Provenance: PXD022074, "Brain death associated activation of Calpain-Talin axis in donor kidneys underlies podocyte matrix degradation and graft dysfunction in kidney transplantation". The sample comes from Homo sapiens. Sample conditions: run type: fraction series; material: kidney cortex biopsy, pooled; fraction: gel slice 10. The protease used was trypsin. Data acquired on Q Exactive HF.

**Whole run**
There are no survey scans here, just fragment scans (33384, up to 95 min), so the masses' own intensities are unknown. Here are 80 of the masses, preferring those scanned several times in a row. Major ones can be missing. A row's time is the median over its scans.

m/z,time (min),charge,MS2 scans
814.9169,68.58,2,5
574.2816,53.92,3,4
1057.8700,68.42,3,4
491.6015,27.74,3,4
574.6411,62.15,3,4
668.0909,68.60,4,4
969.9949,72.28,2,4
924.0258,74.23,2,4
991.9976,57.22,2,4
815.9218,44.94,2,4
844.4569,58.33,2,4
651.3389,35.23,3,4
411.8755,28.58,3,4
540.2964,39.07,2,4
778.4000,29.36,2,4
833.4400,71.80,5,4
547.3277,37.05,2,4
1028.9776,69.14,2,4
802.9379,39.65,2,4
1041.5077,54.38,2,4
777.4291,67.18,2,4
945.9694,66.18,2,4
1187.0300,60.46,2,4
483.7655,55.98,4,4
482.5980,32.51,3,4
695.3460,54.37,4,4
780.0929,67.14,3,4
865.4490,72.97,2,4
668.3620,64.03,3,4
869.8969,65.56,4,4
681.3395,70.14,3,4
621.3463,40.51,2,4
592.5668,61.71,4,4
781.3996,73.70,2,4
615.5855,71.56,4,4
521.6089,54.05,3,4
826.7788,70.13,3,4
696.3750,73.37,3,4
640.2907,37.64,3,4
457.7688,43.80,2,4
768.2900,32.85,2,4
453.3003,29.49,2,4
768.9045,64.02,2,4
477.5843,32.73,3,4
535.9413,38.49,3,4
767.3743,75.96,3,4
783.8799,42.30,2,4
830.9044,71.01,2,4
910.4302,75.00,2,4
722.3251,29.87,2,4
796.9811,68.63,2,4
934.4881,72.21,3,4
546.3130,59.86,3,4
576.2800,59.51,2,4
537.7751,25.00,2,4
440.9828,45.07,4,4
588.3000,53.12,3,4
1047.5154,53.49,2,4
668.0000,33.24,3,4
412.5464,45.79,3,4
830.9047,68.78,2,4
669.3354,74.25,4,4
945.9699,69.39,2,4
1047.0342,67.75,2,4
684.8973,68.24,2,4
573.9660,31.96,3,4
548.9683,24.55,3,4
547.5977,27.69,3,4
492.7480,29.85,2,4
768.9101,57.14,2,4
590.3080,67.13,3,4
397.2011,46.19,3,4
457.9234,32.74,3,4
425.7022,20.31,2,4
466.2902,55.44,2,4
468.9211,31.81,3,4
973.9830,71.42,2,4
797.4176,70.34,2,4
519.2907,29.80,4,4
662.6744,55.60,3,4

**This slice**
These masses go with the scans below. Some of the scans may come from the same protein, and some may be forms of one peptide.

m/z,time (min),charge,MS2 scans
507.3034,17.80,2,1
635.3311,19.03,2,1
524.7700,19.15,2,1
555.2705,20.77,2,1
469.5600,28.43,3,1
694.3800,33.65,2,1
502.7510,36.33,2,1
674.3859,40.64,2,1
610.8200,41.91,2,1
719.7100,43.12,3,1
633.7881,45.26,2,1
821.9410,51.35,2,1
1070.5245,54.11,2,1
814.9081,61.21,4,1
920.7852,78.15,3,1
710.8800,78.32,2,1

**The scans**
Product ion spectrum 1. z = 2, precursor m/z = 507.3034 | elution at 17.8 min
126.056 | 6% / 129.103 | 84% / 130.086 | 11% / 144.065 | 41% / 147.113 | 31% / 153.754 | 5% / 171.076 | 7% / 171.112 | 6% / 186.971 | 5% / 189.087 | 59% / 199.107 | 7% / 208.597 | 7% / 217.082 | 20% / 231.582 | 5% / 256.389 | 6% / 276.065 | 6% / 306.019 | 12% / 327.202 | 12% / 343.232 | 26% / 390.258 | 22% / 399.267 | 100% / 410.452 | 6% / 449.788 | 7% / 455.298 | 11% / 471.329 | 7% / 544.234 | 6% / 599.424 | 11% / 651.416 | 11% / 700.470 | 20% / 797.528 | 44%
Leading candidate: DTPTKKPVK
Certainty: 99%
Source protein: Exocyst complex component 7 (EXOC7, Q9UPT5)
Fragment ions:
126.056 | 6% <?> / 129.103 | 84% <y1-H2O> / 130.086 | 11% <y1-NH3> / 144.065 | 41% <?> / 147.113 | 31% <y1> / 153.754 | 5% <?> / 171.076 | 7% <?> / 171.112 | 6% <TP-CO internal> / 186.971 | 5% <?> / 189.087 | 59% <a2> / 199.107 | 7% <TP internal> / 208.597 | 7% <?> / 217.082 | 20% <b2> / 231.582 | 5% <?> / 256.389 | 6% <?> / 276.065 | 6% <?> / 306.019 | 12% <?> / 327.202 | 12% <PTK internal> / 343.232 | 26% <y3> / 390.258 | 22% <y7-H2O²⁺> / 399.267 | 100% <y7²⁺> / 410.452 | 6% <?> / 449.788 | 7% <y8²⁺> / 455.298 | 11% <PTKK internal> / 471.329 | 7% <y4> / 544.234 | 6% <?> / 599.424 | 11% <y5> / 651.416 | 11% <PTKKPV internal> / 700.470 | 20% <y6> / 797.528 | 44% <y7>

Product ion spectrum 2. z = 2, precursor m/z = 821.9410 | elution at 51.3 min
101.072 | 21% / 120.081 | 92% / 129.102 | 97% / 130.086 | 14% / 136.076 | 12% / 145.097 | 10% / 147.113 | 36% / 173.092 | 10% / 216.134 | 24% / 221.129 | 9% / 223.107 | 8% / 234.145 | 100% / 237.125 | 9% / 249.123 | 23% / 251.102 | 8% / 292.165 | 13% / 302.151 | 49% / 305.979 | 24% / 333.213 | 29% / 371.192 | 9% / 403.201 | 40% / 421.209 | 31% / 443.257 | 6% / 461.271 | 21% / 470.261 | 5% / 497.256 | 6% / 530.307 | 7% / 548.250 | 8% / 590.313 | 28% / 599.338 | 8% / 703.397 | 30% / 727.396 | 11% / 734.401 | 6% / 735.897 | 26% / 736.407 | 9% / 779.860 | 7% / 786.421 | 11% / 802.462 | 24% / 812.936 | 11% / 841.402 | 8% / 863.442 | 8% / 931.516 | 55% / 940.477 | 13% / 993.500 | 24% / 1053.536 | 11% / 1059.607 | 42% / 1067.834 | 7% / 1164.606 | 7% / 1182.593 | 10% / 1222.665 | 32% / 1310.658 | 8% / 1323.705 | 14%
Leading candidate: ATFTYKEVLEQVSK
Certainty: 99%
Source protein: Acyl-CoA synthetase short-chain family member 3, mitochondrial (ACSS3, Q9H6R3)
Fragment ions:
101.072 | 21% <Imm-Q> / 120.081 | 92% <Imm-F> / 129.102 | 97% <y1-H2O> / 130.086 | 14% <y1-NH3> / 136.076 | 12% <Imm-Y> / 145.097 | 10% <a2> / 147.113 | 36% <y1> / 173.092 | 10% <b2> / 216.134 | 24% <y2-H2O> / 221.129 | 9% <TF-CO internal> / 223.107 | 8% <?> / 234.145 | 100% <y2> / 237.125 | 9% <?> / 249.123 | 23% <TF internal> / 251.102 | 8% <?> / 292.165 | 13% <a3> / 302.151 | 49% <b3-H2O> / 305.979 | 24% <?> / 333.213 | 29% <y3> / 371.192 | 9% <LEQ internal> / 403.201 | 40% <b4-H2O> / 421.209 | 31% <b4> / 443.257 | 6% <y4-H2O> / 461.271 | 21% <y4> / 470.261 | 5% <VLEQ internal> / 497.256 | 6% <?> / 530.307 | 7% <y9²⁺> / 548.250 | 8% <?> / 590.313 | 28% <y5> / 599.338 | 8% <?> / 703.397 | 30% <y6> / 727.396 | 11% <?> / 734.401 | 6% <?> / 735.897 | 26% <y12²⁺> / 736.407 | 9% <?> / 779.860 | 7% <?> / 786.421 | 11% <y13²⁺> / 802.462 | 24% <y7> / 812.936 | 11% <prec-H2O²⁺> / 841.402 | 8% <b7> / 863.442 | 8% <?> / 931.516 | 55% <y8> / 940.477 | 13% <b8> / 993.500 | 24% <?> / 1053.536 | 11% <?> / 1059.607 | 42% <y9> / 1067.834 | 7% <?> / 1164.606 | 7% <b10-H2O> / 1182.593 | 10% <b10> / 1222.665 | 32% <y10> / 1310.658 | 8% <b11> / 1323.705 | 14% <y11>

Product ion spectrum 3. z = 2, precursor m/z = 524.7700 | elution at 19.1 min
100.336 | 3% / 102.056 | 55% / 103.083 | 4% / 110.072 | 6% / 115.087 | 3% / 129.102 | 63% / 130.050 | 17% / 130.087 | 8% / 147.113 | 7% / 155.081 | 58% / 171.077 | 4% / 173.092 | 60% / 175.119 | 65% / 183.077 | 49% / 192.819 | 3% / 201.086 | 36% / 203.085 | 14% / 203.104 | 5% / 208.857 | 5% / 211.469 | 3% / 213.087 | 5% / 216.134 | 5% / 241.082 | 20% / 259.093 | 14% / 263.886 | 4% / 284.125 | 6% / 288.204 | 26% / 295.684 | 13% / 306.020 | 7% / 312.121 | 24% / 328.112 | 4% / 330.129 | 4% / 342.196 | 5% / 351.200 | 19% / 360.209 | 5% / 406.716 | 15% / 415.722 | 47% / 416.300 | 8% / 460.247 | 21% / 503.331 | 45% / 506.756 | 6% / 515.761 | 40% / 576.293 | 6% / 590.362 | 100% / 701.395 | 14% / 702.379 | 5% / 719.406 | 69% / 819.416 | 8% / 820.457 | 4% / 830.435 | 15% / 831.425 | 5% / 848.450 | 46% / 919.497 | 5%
Leading candidate: EAEESSKIR
Certainty: 99%
Source protein: Signal recognition particle receptor subunit alpha (SRPRA, P08240)
Fragment ions:
100.336 | 3% <?> / 102.056 | 55% <a1> / 103.083 | 4% <?> / 110.072 | 6% <?> / 115.087 | 3% <?> / 129.102 | 63% <?> / 130.050 | 17% <?> / 130.087 | 8% <?> / 147.113 | 7% <?> / 155.081 | 58% <?> / 171.077 | 4% <?> / 173.092 | 60% <a2> / 175.119 | 65% <y1> / 183.077 | 49% <b2-H2O> / 192.819 | 3% <?> / 201.086 | 36% <b2> / 203.085 | 14% <?> / 203.104 | 5% <?> / 208.857 | 5% <?> / 211.469 | 3% <?> / 213.087 | 5% <?> / 216.134 | 5% <SK internal> / 241.082 | 20% <EE-H2O internal> / 259.093 | 14% <EE internal> / 263.886 | 4% <?> / 284.125 | 6% <?> / 288.204 | 26% <y2> / 295.684 | 13% <y5²⁺> / 306.020 | 7% <?> / 312.121 | 24% <b3-H2O> / 328.112 | 4% <?> / 330.129 | 4% <b3> / 342.196 | 5% <?> / 351.200 | 19% <y6-H2O²⁺> / 360.209 | 5% <y6²⁺> / 406.716 | 15% <?> / 415.722 | 47% <y7-H2O²⁺> / 416.300 | 8% <y3> / 460.247 | 21% <y8²⁺> / 503.331 | 45% <y4> / 506.756 | 6% <?> / 515.761 | 40% <prec-H2O²⁺> / 576.293 | 6% <?> / 590.362 | 100% <y5> / 701.395 | 14% <y6-H2O> / 702.379 | 5% <y6-NH3> / 719.406 | 69% <y6> / 819.416 | 8% <?> / 820.457 | 4% <?> / 830.435 | 15% <y7-H2O> / 831.425 | 5% <y7-NH3> / 848.450 | 46% <y7> / 919.497 | 5% <y8>

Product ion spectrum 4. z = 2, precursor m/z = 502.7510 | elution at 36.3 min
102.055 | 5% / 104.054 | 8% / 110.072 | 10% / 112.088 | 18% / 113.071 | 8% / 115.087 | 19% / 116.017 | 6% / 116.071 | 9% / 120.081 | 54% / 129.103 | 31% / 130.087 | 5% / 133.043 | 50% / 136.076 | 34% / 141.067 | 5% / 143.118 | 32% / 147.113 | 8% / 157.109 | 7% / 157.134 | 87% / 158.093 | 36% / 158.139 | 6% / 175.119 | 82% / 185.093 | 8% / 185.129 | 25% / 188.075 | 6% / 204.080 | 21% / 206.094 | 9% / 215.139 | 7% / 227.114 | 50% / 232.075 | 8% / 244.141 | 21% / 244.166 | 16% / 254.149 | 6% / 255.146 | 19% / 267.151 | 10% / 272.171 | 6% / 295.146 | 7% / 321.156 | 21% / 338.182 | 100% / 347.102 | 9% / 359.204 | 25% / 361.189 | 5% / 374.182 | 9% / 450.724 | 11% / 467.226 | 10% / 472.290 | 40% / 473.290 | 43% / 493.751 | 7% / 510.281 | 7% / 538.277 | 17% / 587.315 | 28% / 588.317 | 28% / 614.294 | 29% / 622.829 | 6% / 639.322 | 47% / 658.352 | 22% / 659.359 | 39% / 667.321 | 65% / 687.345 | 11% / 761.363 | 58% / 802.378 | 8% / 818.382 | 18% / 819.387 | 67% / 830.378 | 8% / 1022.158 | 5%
Leading candidate: SRFFEYR
Certainty: 99%
Source protein: Glycine amidinotransferase, mitochondrial (GATM, P50440)
Fragment ions:
102.055 | 5% <Imm-E> / 104.054 | 8% <?> / 110.072 | 10% <?> / 112.088 | 18% <Imm-R-NH3> / 113.071 | 8% <?> / 115.087 | 19% <?> / 116.017 | 6% <?> / 116.071 | 9% <?> / 120.081 | 54% <Imm-F> / 129.103 | 31% <?> / 130.087 | 5% <?> / 133.043 | 50% <?> / 136.076 | 34% <Imm-Y> / 141.067 | 5% <?> / 143.118 | 32% <?> / 147.113 | 8% <?> / 157.109 | 7% <y1-H2O> / 157.134 | 87% <?> / 158.093 | 36% <y1-NH3> / 158.139 | 6% <?> / 175.119 | 82% <y1> / 185.093 | 8% <?> / 185.129 | 25% <?> / 188.075 | 6% <?> / 204.080 | 21% <?> / 206.094 | 9% <?> / 215.139 | 7% <?> / 227.114 | 50% <b2-NH3> / 232.075 | 8% <?> / 244.141 | 21% <b2> / 244.166 | 16% <?> / 254.149 | 6% <?> / 255.146 | 19% <?> / 267.151 | 10% <FF-CO internal> / 272.171 | 6% <?> / 295.146 | 7% <FF internal> / 321.156 | 21% <y2-NH3> / 338.182 | 100% <y2> / 347.102 | 9% <?> / 359.204 | 25% <?> / 361.189 | 5% <?> / 374.182 | 9% <b3-NH3> / 450.724 | 11% <y6-NH3²⁺> / 467.226 | 10% <y3> / 472.290 | 40% <?> / 473.290 | 43% <?> / 493.751 | 7% <prec-H2O²⁺> / 510.281 | 7% <a4> / 538.277 | 17% <b4> / 587.315 | 28% <?> / 588.317 | 28% <?> / 614.294 | 29% <y4> / 622.829 | 6% <?> / 639.322 | 47% <a5> / 658.352 | 22% <?> / 659.359 | 39% <?> / 667.321 | 65% <b5> / 687.345 | 11% <?> / 761.363 | 58% <y5> / 802.378 | 8% <?> / 818.382 | 18% <?> / 819.387 | 67% <?> / 830.378 | 8% <b6> / 1022.158 | 5% <?>

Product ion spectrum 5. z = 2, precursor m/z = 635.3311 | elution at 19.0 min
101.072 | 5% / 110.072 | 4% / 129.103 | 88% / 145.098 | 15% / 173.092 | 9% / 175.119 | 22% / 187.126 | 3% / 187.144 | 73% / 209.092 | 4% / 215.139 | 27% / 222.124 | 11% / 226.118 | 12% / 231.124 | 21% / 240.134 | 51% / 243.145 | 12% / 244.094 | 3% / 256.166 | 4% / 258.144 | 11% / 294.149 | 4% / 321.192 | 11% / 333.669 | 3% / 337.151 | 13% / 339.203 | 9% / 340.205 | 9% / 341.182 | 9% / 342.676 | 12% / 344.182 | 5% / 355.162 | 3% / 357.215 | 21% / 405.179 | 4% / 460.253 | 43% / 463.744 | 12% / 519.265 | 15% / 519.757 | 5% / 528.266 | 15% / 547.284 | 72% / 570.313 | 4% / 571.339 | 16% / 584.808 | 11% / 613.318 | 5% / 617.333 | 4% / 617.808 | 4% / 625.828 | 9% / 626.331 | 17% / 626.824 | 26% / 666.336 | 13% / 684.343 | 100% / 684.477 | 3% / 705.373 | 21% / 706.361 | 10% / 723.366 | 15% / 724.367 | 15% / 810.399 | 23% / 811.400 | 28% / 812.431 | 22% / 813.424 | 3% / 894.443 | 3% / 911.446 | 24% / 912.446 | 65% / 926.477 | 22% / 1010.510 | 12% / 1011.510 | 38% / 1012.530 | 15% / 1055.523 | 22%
Leading candidate: TLENKHSPSTR
Certainty: 99%
Source protein: Acyl-CoA synthetase short-chain family member 3, mitochondrial (ACSS3, Q9H6R3)
Fragment ions:
101.072 | 5% <?> / 110.072 | 4% <Imm-H> / 129.103 | 88% <?> / 145.098 | 15% <?> / 173.092 | 9% <?> / 175.119 | 22% <y1> / 187.126 | 3% <?> / 187.144 | 73% <a2> / 209.092 | 4% <?> / 215.139 | 27% <b2> / 222.124 | 11% <?> / 226.118 | 12% <?> / 231.124 | 21% <?> / 240.134 | 51% <?> / 243.145 | 12% <NK internal> / 244.094 | 3% <EN internal> / 256.166 | 4% <?> / 258.144 | 11% <?> / 294.149 | 4% <?> / 321.192 | 11% <?> / 333.669 | 3% <y6-H2O²⁺> / 337.151 | 13% <?> / 339.203 | 9% <?> / 340.205 | 9% <?> / 341.182 | 9% <?> / 342.676 | 12% <y6²⁺> / 344.182 | 5% <b3> / 355.162 | 3% <?> / 357.215 | 21% <?> / 405.179 | 4% <?> / 460.253 | 43% <y4> / 463.744 | 12% <y8²⁺> / 519.265 | 15% <y9-H2O²⁺> / 519.757 | 5% <y9-NH3²⁺> / 528.266 | 15% <y9²⁺> / 547.284 | 72% <y5> / 570.313 | 4% <?> / 571.339 | 16% <?> / 584.808 | 11% <y10²⁺> / 613.318 | 5% <?> / 617.333 | 4% <?> / 617.808 | 4% <?> / 625.828 | 9% <?> / 626.331 | 17% <prec-H2O²⁺> / 626.824 | 26% <prec-NH3²⁺> / 666.336 | 13% <y6-H2O> / 684.343 | 100% <y6> / 684.477 | 3% <?> / 705.373 | 21% <b6-H2O> / 706.361 | 10% <b6-NH3> / 723.366 | 15% <?> / 724.367 | 15% <?> / 810.399 | 23% <?> / 811.400 | 28% <?> / 812.431 | 22% <y7> / 813.424 | 3% <?> / 894.443 | 3% <?> / 911.446 | 24% <?> / 912.446 | 65% <?> / 926.477 | 22% <y8> / 1010.510 | 12% <?> / 1011.510 | 38% <?> / 1012.530 | 15% <?> / 1055.523 | 22% <y9>
Probably mixed in: EKVTSGSTTTTR [z=2] - b2 258.144, b3 357.215, y7 723.366, y8 810.399, y9 911.446, y10 1010.510

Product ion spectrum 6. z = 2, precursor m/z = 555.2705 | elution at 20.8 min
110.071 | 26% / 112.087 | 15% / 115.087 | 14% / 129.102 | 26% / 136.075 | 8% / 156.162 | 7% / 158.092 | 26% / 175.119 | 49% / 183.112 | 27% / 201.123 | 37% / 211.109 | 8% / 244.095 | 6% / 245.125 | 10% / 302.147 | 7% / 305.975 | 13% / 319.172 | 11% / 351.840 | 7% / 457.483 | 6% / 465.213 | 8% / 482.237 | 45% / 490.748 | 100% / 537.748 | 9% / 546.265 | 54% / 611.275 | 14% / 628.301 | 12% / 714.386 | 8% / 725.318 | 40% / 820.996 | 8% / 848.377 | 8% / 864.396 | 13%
Leading candidate: EVRNEYGSR
Certainty: 99%
Source protein: Far upstream element-binding protein 1 (FUBP1, Q96AE4)
Fragment ions:
110.071 | 26% <?> / 112.087 | 15% <Imm-R-NH3> / 115.087 | 14% <?> / 129.102 | 26% <?> / 136.075 | 8% <Imm-Y> / 156.162 | 7% <?> / 158.092 | 26% <y1-NH3> / 175.119 | 49% <y1> / 183.112 | 27% <?> / 201.123 | 37% <a2> / 211.109 | 8% <b2-H2O> / 244.095 | 6% <?> / 245.125 | 10% <y2-NH3> / 302.147 | 7% <y3-NH3> / 305.975 | 13% <?> / 319.172 | 11% <y3> / 351.840 | 7% <?> / 457.483 | 6% <?> / 465.213 | 8% <y4-NH3> / 482.237 | 45% <y4> / 490.748 | 100% <y8²⁺> / 537.748 | 9% <?> / 546.265 | 54% <prec-H2O²⁺> / 611.275 | 14% <y5> / 628.301 | 12% <b5> / 714.386 | 8% <?> / 725.318 | 40% <y6> / 820.996 | 8% <?> / 848.377 | 8% <b7> / 864.396 | 13% <y7-NH3>

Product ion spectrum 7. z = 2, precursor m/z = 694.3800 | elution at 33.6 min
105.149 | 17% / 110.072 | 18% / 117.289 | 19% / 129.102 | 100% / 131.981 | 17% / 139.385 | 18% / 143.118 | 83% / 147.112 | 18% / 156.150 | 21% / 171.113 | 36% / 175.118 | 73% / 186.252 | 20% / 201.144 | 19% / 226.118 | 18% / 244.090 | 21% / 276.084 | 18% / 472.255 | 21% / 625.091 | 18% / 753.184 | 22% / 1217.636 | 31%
Leading candidate: unassigned

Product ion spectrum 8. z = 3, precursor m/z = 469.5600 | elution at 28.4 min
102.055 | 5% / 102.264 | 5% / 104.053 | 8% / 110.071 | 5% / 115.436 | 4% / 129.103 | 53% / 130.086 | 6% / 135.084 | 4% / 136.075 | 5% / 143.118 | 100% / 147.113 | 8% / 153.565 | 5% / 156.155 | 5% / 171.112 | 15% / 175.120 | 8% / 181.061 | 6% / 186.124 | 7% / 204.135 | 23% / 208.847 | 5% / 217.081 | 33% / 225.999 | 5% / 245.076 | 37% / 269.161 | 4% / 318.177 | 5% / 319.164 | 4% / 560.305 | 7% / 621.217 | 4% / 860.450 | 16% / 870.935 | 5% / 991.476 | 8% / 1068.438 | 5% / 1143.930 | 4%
Leading candidate: not identified

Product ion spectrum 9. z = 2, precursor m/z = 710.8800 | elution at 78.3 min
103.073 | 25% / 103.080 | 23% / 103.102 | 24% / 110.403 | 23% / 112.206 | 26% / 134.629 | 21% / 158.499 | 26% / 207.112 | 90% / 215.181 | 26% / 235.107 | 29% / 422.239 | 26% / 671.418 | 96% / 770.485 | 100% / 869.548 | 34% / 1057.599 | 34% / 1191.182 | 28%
Leading candidate: SFEGMVVAALLAGR
Certainty: 90%
Source protein: Trophoblast glycoprotein (TPBG, Q13641)
Fragment ions:
103.073 | 25% <?> / 103.080 | 23% <?> / 103.102 | 24% <?> / 110.403 | 23% <?> / 112.206 | 26% <?> / 134.629 | 21% <?> / 158.499 | 26% <?> / 207.112 | 90% <a2> / 215.181 | 26% <?> / 235.107 | 29% <b2> / 422.239 | 26% <?> / 671.418 | 96% <y7> / 770.485 | 100% <y8> / 869.548 | 34% <y9> / 1057.599 | 34% <?> / 1191.182 | 28% <?>

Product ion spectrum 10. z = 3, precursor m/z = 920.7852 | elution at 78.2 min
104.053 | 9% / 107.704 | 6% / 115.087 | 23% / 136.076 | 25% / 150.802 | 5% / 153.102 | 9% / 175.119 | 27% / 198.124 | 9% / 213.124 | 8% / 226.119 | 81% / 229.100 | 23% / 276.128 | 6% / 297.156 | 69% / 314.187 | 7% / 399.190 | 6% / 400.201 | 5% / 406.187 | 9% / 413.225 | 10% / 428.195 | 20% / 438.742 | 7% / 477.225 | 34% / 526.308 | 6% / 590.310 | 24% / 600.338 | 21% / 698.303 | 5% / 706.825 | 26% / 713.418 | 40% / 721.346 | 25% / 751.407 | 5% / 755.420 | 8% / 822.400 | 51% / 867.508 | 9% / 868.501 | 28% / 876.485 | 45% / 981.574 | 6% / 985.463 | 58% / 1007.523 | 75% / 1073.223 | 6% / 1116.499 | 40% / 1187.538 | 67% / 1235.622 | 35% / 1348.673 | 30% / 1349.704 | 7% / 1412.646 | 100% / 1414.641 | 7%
Leading candidate: KGDTVVIYMPMIPQAMYTMLAC(cam)AR
Certainty: 99%
Source protein: Acyl-CoA synthetase short-chain family member 3, mitochondrial (ACSS3, Q9H6R3)
Fragment ions:
104.053 | 9% <Imm-M> / 107.704 | 6% <?> / 115.087 | 23% <?> / 136.076 | 25% <Imm-Y> / 150.802 | 5% <?> / 153.102 | 9% <?> / 175.119 | 27% <y1> / 198.124 | 9% <PQ-CO internal> / 213.124 | 8% <?> / 226.119 | 81% <PQ internal> / 229.100 | 23% <MP internal> / 276.128 | 6% <?> / 297.156 | 69% <PQA internal> / 314.187 | 7% <?> / 399.190 | 6% <?> / 400.201 | 5% <?> / 406.187 | 9% <y3> / 413.225 | 10% <?> / 428.195 | 20% <PQAM internal> / 438.742 | 7% <b8²⁺> / 477.225 | 34% <y4> / 526.308 | 6% <?> / 590.310 | 24% <y5> / 600.338 | 21% <b6> / 698.303 | 5% <y12-NH3²⁺> / 706.825 | 26% <y12²⁺> / 713.418 | 40% <b7> / 721.346 | 25% <y6> / 751.407 | 5% <?> / 755.420 | 8% <?> / 822.400 | 51% <y7> / 867.508 | 9% <?> / 868.501 | 28% <?> / 876.485 | 45% <b8> / 981.574 | 6% <?> / 985.463 | 58% <y8> / 1007.523 | 75% <b9> / 1073.223 | 6% <?> / 1116.499 | 40% <y9> / 1187.538 | 67% <y10> / 1235.622 | 35% <b11> / 1348.673 | 30% <?> / 1349.704 | 7% <?> / 1412.646 | 100% <y12> / 1414.641 | 7% <?>

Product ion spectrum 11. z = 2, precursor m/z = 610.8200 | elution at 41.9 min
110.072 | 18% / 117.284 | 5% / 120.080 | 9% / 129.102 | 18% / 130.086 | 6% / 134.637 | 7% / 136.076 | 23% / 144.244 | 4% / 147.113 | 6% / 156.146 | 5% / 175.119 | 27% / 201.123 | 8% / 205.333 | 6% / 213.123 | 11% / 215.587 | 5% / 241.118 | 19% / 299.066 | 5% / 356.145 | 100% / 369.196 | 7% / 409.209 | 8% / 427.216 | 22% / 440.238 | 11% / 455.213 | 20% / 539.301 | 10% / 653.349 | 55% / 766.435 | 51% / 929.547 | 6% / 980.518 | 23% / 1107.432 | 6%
Leading candidate: (+26)-VDDVINVAGHR
Certainty: 90%
Source protein: Acyl-CoA synthetase short-chain family member 3, mitochondrial (ACSS3, Q9H6R3)
Fragment ions:
110.072 | 18% <Imm-H> / 117.284 | 5% <?> / 120.080 | 9% <?> / 129.102 | 18% <?> / 130.086 | 6% <?> / 134.637 | 7% <?> / 136.076 | 23% <?> / 144.244 | 4% <?> / 147.113 | 6% <?> / 156.146 | 5% <?> / 175.119 | 27% <y1> / 201.123 | 8% <?> / 205.333 | 6% <?> / 213.123 | 11% <a2> / 215.587 | 5% <?> / 241.118 | 19% <b2> / 299.066 | 5% <?> / 356.145 | 100% <b3> / 369.196 | 7% <y3> / 409.209 | 8% <?> / 427.216 | 22% <a4> / 440.238 | 11% <y4> / 455.213 | 20% <b4> / 539.301 | 10% <y5> / 653.349 | 55% <y6> / 766.435 | 51% <y7> / 929.547 | 6% <?> / 980.518 | 23% <y9> / 1107.432 | 6% <?>

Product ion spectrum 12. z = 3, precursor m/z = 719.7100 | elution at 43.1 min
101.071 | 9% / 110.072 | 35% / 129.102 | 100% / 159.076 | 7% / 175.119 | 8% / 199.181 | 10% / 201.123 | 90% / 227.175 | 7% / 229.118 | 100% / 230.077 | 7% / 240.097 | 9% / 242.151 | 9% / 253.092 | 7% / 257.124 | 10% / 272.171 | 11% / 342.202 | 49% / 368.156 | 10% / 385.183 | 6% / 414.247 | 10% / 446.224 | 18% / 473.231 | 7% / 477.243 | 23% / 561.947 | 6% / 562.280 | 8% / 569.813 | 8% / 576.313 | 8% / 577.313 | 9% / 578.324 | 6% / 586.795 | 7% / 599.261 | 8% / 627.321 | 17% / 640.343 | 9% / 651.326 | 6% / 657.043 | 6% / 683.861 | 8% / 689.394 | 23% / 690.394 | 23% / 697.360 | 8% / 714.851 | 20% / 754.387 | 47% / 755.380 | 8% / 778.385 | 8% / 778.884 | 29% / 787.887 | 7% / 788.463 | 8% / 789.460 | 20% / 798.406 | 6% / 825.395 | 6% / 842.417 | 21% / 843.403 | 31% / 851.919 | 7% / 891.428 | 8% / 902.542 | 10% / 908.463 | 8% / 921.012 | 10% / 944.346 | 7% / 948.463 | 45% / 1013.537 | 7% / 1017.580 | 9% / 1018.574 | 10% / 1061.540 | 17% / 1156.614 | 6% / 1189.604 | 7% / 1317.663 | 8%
Leading candidate: DILLQQ(deam)QQQLGHGGPEAAPR
Certainty: 50%
Close rivals: DILLQQQ(deam)QQLGHGGPEAAPR (35%); DILLQQQQ(deam)QLGHGGPEAAPR (5%)
Localization is not certain.
Source protein: Interferon regulatory factor 2-binding protein 2 (IRF2BP2, Q7Z5L9)
Fragment ions for the leading candidate:
101.071 | 9% <Imm-Q> / 110.072 | 35% <Imm-H> / 129.102 | 100% <?> / 159.076 | 7% <?> / 175.119 | 8% <y1> / 199.181 | 10% <IL-CO internal> / 201.123 | 90% <a2> / 227.175 | 7% <IL internal> / 229.118 | 100% <b2> / 230.077 | 7% <?> / 240.097 | 9% <?> / 242.151 | 9% <LQ internal> / 253.092 | 7% <?> / 257.124 | 10% <QQ internal> / 272.171 | 11% <y2> / 342.202 | 49% <b3> / 368.156 | 10% <?> / 385.183 | 6% <QQQ internal> / 414.247 | 10% <y4> / 446.224 | 18% <y9²⁺> / 473.231 | 7% <?> / 477.243 | 23% <?> / 561.947 | 6% <?> / 562.280 | 8% <?> / 569.813 | 8% <?> / 576.313 | 8% <?> / 577.313 | 9% <?> / 578.324 | 6% <?> / 586.795 | 7% <y12-NH3²⁺> / 599.261 | 8% <?> / 627.321 | 17% <?> / 640.343 | 9% <y6> / 651.326 | 6% <?> / 657.043 | 6% <?> / 683.861 | 8% <?> / 689.394 | 23% <?> / 690.394 | 23% <?> / 697.360 | 8% <y7> / 714.851 | 20% <y14-NH3²⁺> / 754.387 | 47% <y8> / 755.380 | 8% <?> / 778.385 | 8% <?> / 778.884 | 29% <y15-H2O²⁺> / 787.887 | 7% <y15²⁺> / 788.463 | 8% <?> / 789.460 | 20% <?> / 798.406 | 6% <?> / 825.395 | 6% <?> / 842.417 | 21% <?> / 843.403 | 31% <y16-NH3²⁺> / 851.919 | 7% <y16²⁺> / 891.428 | 8% <?> / 902.542 | 10% <?> / 908.463 | 8% <y17²⁺> / 921.012 | 10% <?> / 944.346 | 7% <?> / 948.463 | 45% <y10> / 1013.537 | 7% <?> / 1017.580 | 9% <?> / 1018.574 | 10% <?> / 1061.540 | 17% <y11> / 1156.614 | 6% <?> / 1189.604 | 7% <y12> / 1317.663 | 8% <y13>

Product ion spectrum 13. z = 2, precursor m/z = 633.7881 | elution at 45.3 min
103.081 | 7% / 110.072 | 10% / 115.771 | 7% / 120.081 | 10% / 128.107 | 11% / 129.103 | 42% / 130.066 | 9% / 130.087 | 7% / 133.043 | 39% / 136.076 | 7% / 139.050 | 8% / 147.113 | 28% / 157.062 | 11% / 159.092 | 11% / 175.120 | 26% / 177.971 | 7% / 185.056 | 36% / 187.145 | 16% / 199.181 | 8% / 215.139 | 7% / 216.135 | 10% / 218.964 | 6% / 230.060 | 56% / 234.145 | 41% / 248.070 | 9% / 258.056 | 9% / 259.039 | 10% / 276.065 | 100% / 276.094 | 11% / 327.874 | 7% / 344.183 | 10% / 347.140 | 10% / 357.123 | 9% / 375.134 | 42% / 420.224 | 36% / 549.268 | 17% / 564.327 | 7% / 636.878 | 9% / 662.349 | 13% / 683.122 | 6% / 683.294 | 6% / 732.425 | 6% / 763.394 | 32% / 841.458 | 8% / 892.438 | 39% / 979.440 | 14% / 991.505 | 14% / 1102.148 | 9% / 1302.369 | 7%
Leading candidate: C(cam)DVETLEWSK
Certainty: 99%
Source protein: Acyl-CoA synthetase short-chain family member 3, mitochondrial (ACSS3, Q9H6R3)
Fragment ions:
103.081 | 7% <?> / 110.072 | 10% <?> / 115.771 | 7% <?> / 120.081 | 10% <?> / 128.107 | 11% <?> / 129.103 | 42% <y1-H2O> / 130.066 | 9% <?> / 130.087 | 7% <y1-NH3> / 133.043 | 39% <a1> / 136.076 | 7% <?> / 139.050 | 8% <?> / 147.113 | 28% <y1> / 157.062 | 11% <?> / 159.092 | 11% <Imm-W> / 175.120 | 26% <?> / 177.971 | 7% <?> / 185.056 | 36% <?> / 187.145 | 16% <TL-CO internal> / 199.181 | 8% <?> / 215.139 | 7% <TL internal> / 216.135 | 10% <y2-H2O> / 218.964 | 6% <?> / 230.060 | 56% <?> / 234.145 | 41% <y2> / 248.070 | 9% <a2> / 258.056 | 9% <b2-H2O> / 259.039 | 10% <?> / 276.065 | 100% <b2> / 276.094 | 11% <?> / 327.874 | 7% <?> / 344.183 | 10% <ETL internal> / 347.140 | 10% <a3> / 357.123 | 9% <b3-H2O> / 375.134 | 42% <b3> / 420.224 | 36% <y3> / 549.268 | 17% <y4> / 564.327 | 7% <?> / 636.878 | 9% <?> / 662.349 | 13% <y5> / 683.122 | 6% <?> / 683.294 | 6% <?> / 732.425 | 6% <?> / 763.394 | 32% <y6> / 841.458 | 8% <?> / 892.438 | 39% <y7> / 979.440 | 14% <?> / 991.505 | 14% <y8> / 1102.148 | 9% <?> / 1302.369 | 7% <?>

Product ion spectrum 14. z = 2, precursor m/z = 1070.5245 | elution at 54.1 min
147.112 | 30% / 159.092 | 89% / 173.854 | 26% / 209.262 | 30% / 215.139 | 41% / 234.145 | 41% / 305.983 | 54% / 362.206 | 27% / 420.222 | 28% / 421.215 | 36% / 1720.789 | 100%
Compared with scan 13, the neutral mass is about 873.47 Da heavier. Recurring here: that scan's y1, y2 and y3.
Leading candidate: TLFVAGERC(cam)DVETLEWSK
Certainty: 90%
Source protein: Acyl-CoA synthetase short-chain family member 3, mitochondrial (ACSS3, Q9H6R3)
Fragment ions:
147.112 | 30% <y1> / 159.092 | 89% <Imm-W> / 173.854 | 26% <?> / 209.262 | 30% <?> / 215.139 | 41% <b2> / 234.145 | 41% <y2> / 305.983 | 54% <?> / 362.206 | 27% <b3> / 420.222 | 28% <y3> / 421.215 | 36% <?> / 1720.789 | 100% <b15>

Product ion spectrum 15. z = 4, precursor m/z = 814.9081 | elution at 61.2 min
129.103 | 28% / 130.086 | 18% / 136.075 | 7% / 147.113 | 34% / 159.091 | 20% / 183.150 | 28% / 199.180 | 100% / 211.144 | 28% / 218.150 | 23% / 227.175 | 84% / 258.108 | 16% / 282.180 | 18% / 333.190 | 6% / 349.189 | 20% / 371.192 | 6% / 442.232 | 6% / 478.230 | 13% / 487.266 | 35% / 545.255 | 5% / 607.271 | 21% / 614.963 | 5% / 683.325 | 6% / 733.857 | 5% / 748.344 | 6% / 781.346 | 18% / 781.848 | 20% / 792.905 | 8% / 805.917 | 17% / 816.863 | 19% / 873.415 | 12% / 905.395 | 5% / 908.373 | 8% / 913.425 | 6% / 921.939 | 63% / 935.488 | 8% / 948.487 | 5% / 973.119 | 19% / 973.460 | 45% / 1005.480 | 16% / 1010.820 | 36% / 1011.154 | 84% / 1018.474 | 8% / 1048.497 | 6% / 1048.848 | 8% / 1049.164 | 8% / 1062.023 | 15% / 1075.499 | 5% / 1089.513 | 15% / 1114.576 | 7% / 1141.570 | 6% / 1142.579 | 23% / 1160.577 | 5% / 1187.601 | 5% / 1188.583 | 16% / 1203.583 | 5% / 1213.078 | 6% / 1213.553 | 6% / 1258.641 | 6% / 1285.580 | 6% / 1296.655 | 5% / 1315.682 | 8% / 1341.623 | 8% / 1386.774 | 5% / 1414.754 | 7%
Leading candidate: ILIYNRPNMEAVPLAPGRDLDWDEEMAK
Certainty: 99%
Source protein: Acyl-CoA synthetase short-chain family member 3, mitochondrial (ACSS3, Q9H6R3)
Fragment ions:
129.103 | 28% <y1-H2O> / 130.086 | 18% <y1-NH3> / 136.075 | 7% <Imm-Y> / 147.113 | 34% <y1> / 159.091 | 20% <Imm-W> / 183.150 | 28% <PL-CO internal> / 199.180 | 100% <a2> / 211.144 | 28% <PL internal> / 218.150 | 23% <y2> / 227.175 | 84% <b2> / 258.108 | 16% <?> / 282.180 | 18% <PLA internal> / 333.190 | 6% <?> / 349.189 | 20% <y3> / 371.192 | 6% <?> / 442.232 | 6% <?> / 478.230 | 13% <y4> / 487.266 | 35% <?> / 545.255 | 5% <?> / 607.271 | 21% <y5> / 614.963 | 5% <y16³⁺> / 683.325 | 6% <?> / 733.857 | 5% <?> / 748.344 | 6% <?> / 781.346 | 18% <y13²⁺> / 781.848 | 20% <y13²⁺ 13C> / 792.905 | 8% <?> / 805.917 | 17% <?> / 816.863 | 19% <y14²⁺> / 873.415 | 12% <y15²⁺> / 905.395 | 5% <?> / 908.373 | 8% <y7> / 913.425 | 6% <y16-NH3²⁺> / 921.939 | 63% <y16²⁺> / 935.488 | 8% <?> / 948.487 | 5% <?> / 973.119 | 19% <y25³⁺> / 973.460 | 45% <y25³⁺ 13C> / 1005.480 | 16% <?> / 1010.820 | 36% <y26³⁺> / 1011.154 | 84% <y26³⁺ 13C> / 1018.474 | 8% <?> / 1048.497 | 6% <y27³⁺> / 1048.848 | 8% <?> / 1049.164 | 8% <?> / 1062.023 | 15% <?> / 1075.499 | 5% <?> / 1089.513 | 15% <?> / 1114.576 | 7% <?> / 1141.570 | 6% <?> / 1142.579 | 23% <?> / 1160.577 | 5% <?> / 1187.601 | 5% <?> / 1188.583 | 16% <?> / 1203.583 | 5% <?> / 1213.078 | 6% <?> / 1213.553 | 6% <?> / 1258.641 | 6% <?> / 1285.580 | 6% <?> / 1296.655 | 5% <?> / 1315.682 | 8% <b11> / 1341.623 | 8% <?> / 1386.774 | 5% <?> / 1414.754 | 7% <b12>

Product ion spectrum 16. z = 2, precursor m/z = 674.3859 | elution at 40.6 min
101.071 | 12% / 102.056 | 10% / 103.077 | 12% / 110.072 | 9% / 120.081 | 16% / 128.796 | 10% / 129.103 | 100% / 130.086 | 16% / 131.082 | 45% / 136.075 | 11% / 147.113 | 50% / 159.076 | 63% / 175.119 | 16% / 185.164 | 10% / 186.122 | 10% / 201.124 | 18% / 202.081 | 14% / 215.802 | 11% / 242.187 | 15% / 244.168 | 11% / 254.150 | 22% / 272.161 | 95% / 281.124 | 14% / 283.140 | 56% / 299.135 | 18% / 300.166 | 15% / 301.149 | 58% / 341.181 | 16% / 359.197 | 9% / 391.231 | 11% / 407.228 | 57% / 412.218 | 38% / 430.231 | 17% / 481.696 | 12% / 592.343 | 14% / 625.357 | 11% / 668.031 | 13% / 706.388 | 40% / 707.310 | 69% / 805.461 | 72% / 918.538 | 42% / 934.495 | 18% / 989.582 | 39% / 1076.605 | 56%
Leading candidate: SALSAIVNGKPYK
Certainty: 99%
Source protein: Acyl-CoA synthetase short-chain family member 3, mitochondrial (ACSS3, Q9H6R3)
Fragment ions:
101.071 | 12% <?> / 102.056 | 10% <?> / 103.077 | 12% <?> / 110.072 | 9% <?> / 120.081 | 16% <?> / 128.796 | 10% <?> / 129.103 | 100% <y1-H2O> / 130.086 | 16% <y1-NH3> / 131.082 | 45% <a2> / 136.075 | 11% <Imm-Y> / 147.113 | 50% <y1> / 159.076 | 63% <b2> / 175.119 | 16% <?> / 185.164 | 10% <?> / 186.122 | 10% <GK internal> / 201.124 | 18% <LS internal> / 202.081 | 14% <?> / 215.802 | 11% <?> / 242.187 | 15% <?> / 244.168 | 11% <a3> / 254.150 | 22% <b3-H2O> / 272.161 | 95% <b3> / 281.124 | 14% <?> / 283.140 | 56% <?> / 299.135 | 18% <?> / 300.166 | 15% <NGK internal> / 301.149 | 58% <?> / 341.181 | 16% <b4-H2O> / 359.197 | 9% <b4> / 391.231 | 11% <?> / 407.228 | 57% <y3> / 412.218 | 38% <b5-H2O> / 430.231 | 17% <b5> / 481.696 | 12% <?> / 592.343 | 14% <y5> / 625.357 | 11% <?> / 668.031 | 13% <?> / 706.388 | 40% <y6> / 707.310 | 69% <?> / 805.461 | 72% <y7> / 918.538 | 42% <y8> / 934.495 | 18% <?> / 989.582 | 39% <y9> / 1076.605 | 56% <y10>

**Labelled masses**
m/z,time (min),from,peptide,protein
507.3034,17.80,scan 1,DTPTKKPVK,EXOC7
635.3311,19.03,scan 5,TLENKHSPSTR,ACSS3
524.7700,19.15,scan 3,EAEESSKIR,SRPRA
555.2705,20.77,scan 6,EVRNEYGSR,FUBP1
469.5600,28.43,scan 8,unlabelled,-
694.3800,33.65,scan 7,unlabelled,-
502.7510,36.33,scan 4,SRFFEYR,GATM
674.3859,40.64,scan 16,SALSAIVNGKPYK,ACSS3
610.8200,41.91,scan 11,(+26)-VDDVINVAGHR,ACSS3
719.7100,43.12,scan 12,DILLQQ(deam)QQQLGHGGPEAAPR (site uncertain),IRF2BP2
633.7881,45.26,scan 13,C(cam)DVETLEWSK,ACSS3
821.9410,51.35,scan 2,ATFTYKEVLEQVSK,ACSS3
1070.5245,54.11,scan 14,TLFVAGERC(cam)DVETLEWSK,ACSS3
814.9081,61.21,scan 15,ILIYNRPNMEAVPLAPGRDLDWDEEMAK,ACSS3
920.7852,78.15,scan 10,KGDTVVIYMPMIPQAMYTMLAC(cam)AR,ACSS3
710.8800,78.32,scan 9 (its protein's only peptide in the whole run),SFEGMVVAALLAGR,TPBG (rests on one peptide)

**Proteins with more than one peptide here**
- Scans 2, 5, 10, 11, 13, 14, 15 and 16: 8 peptides of Acyl-CoA synthetase short-chain family member 3, mitochondrial (ACSS3, Q9H6R3). These scans cover residues 93-103, 142-155, 167-190, 252-279, 420-437, 555-565 and 653-665 of its 686 residues.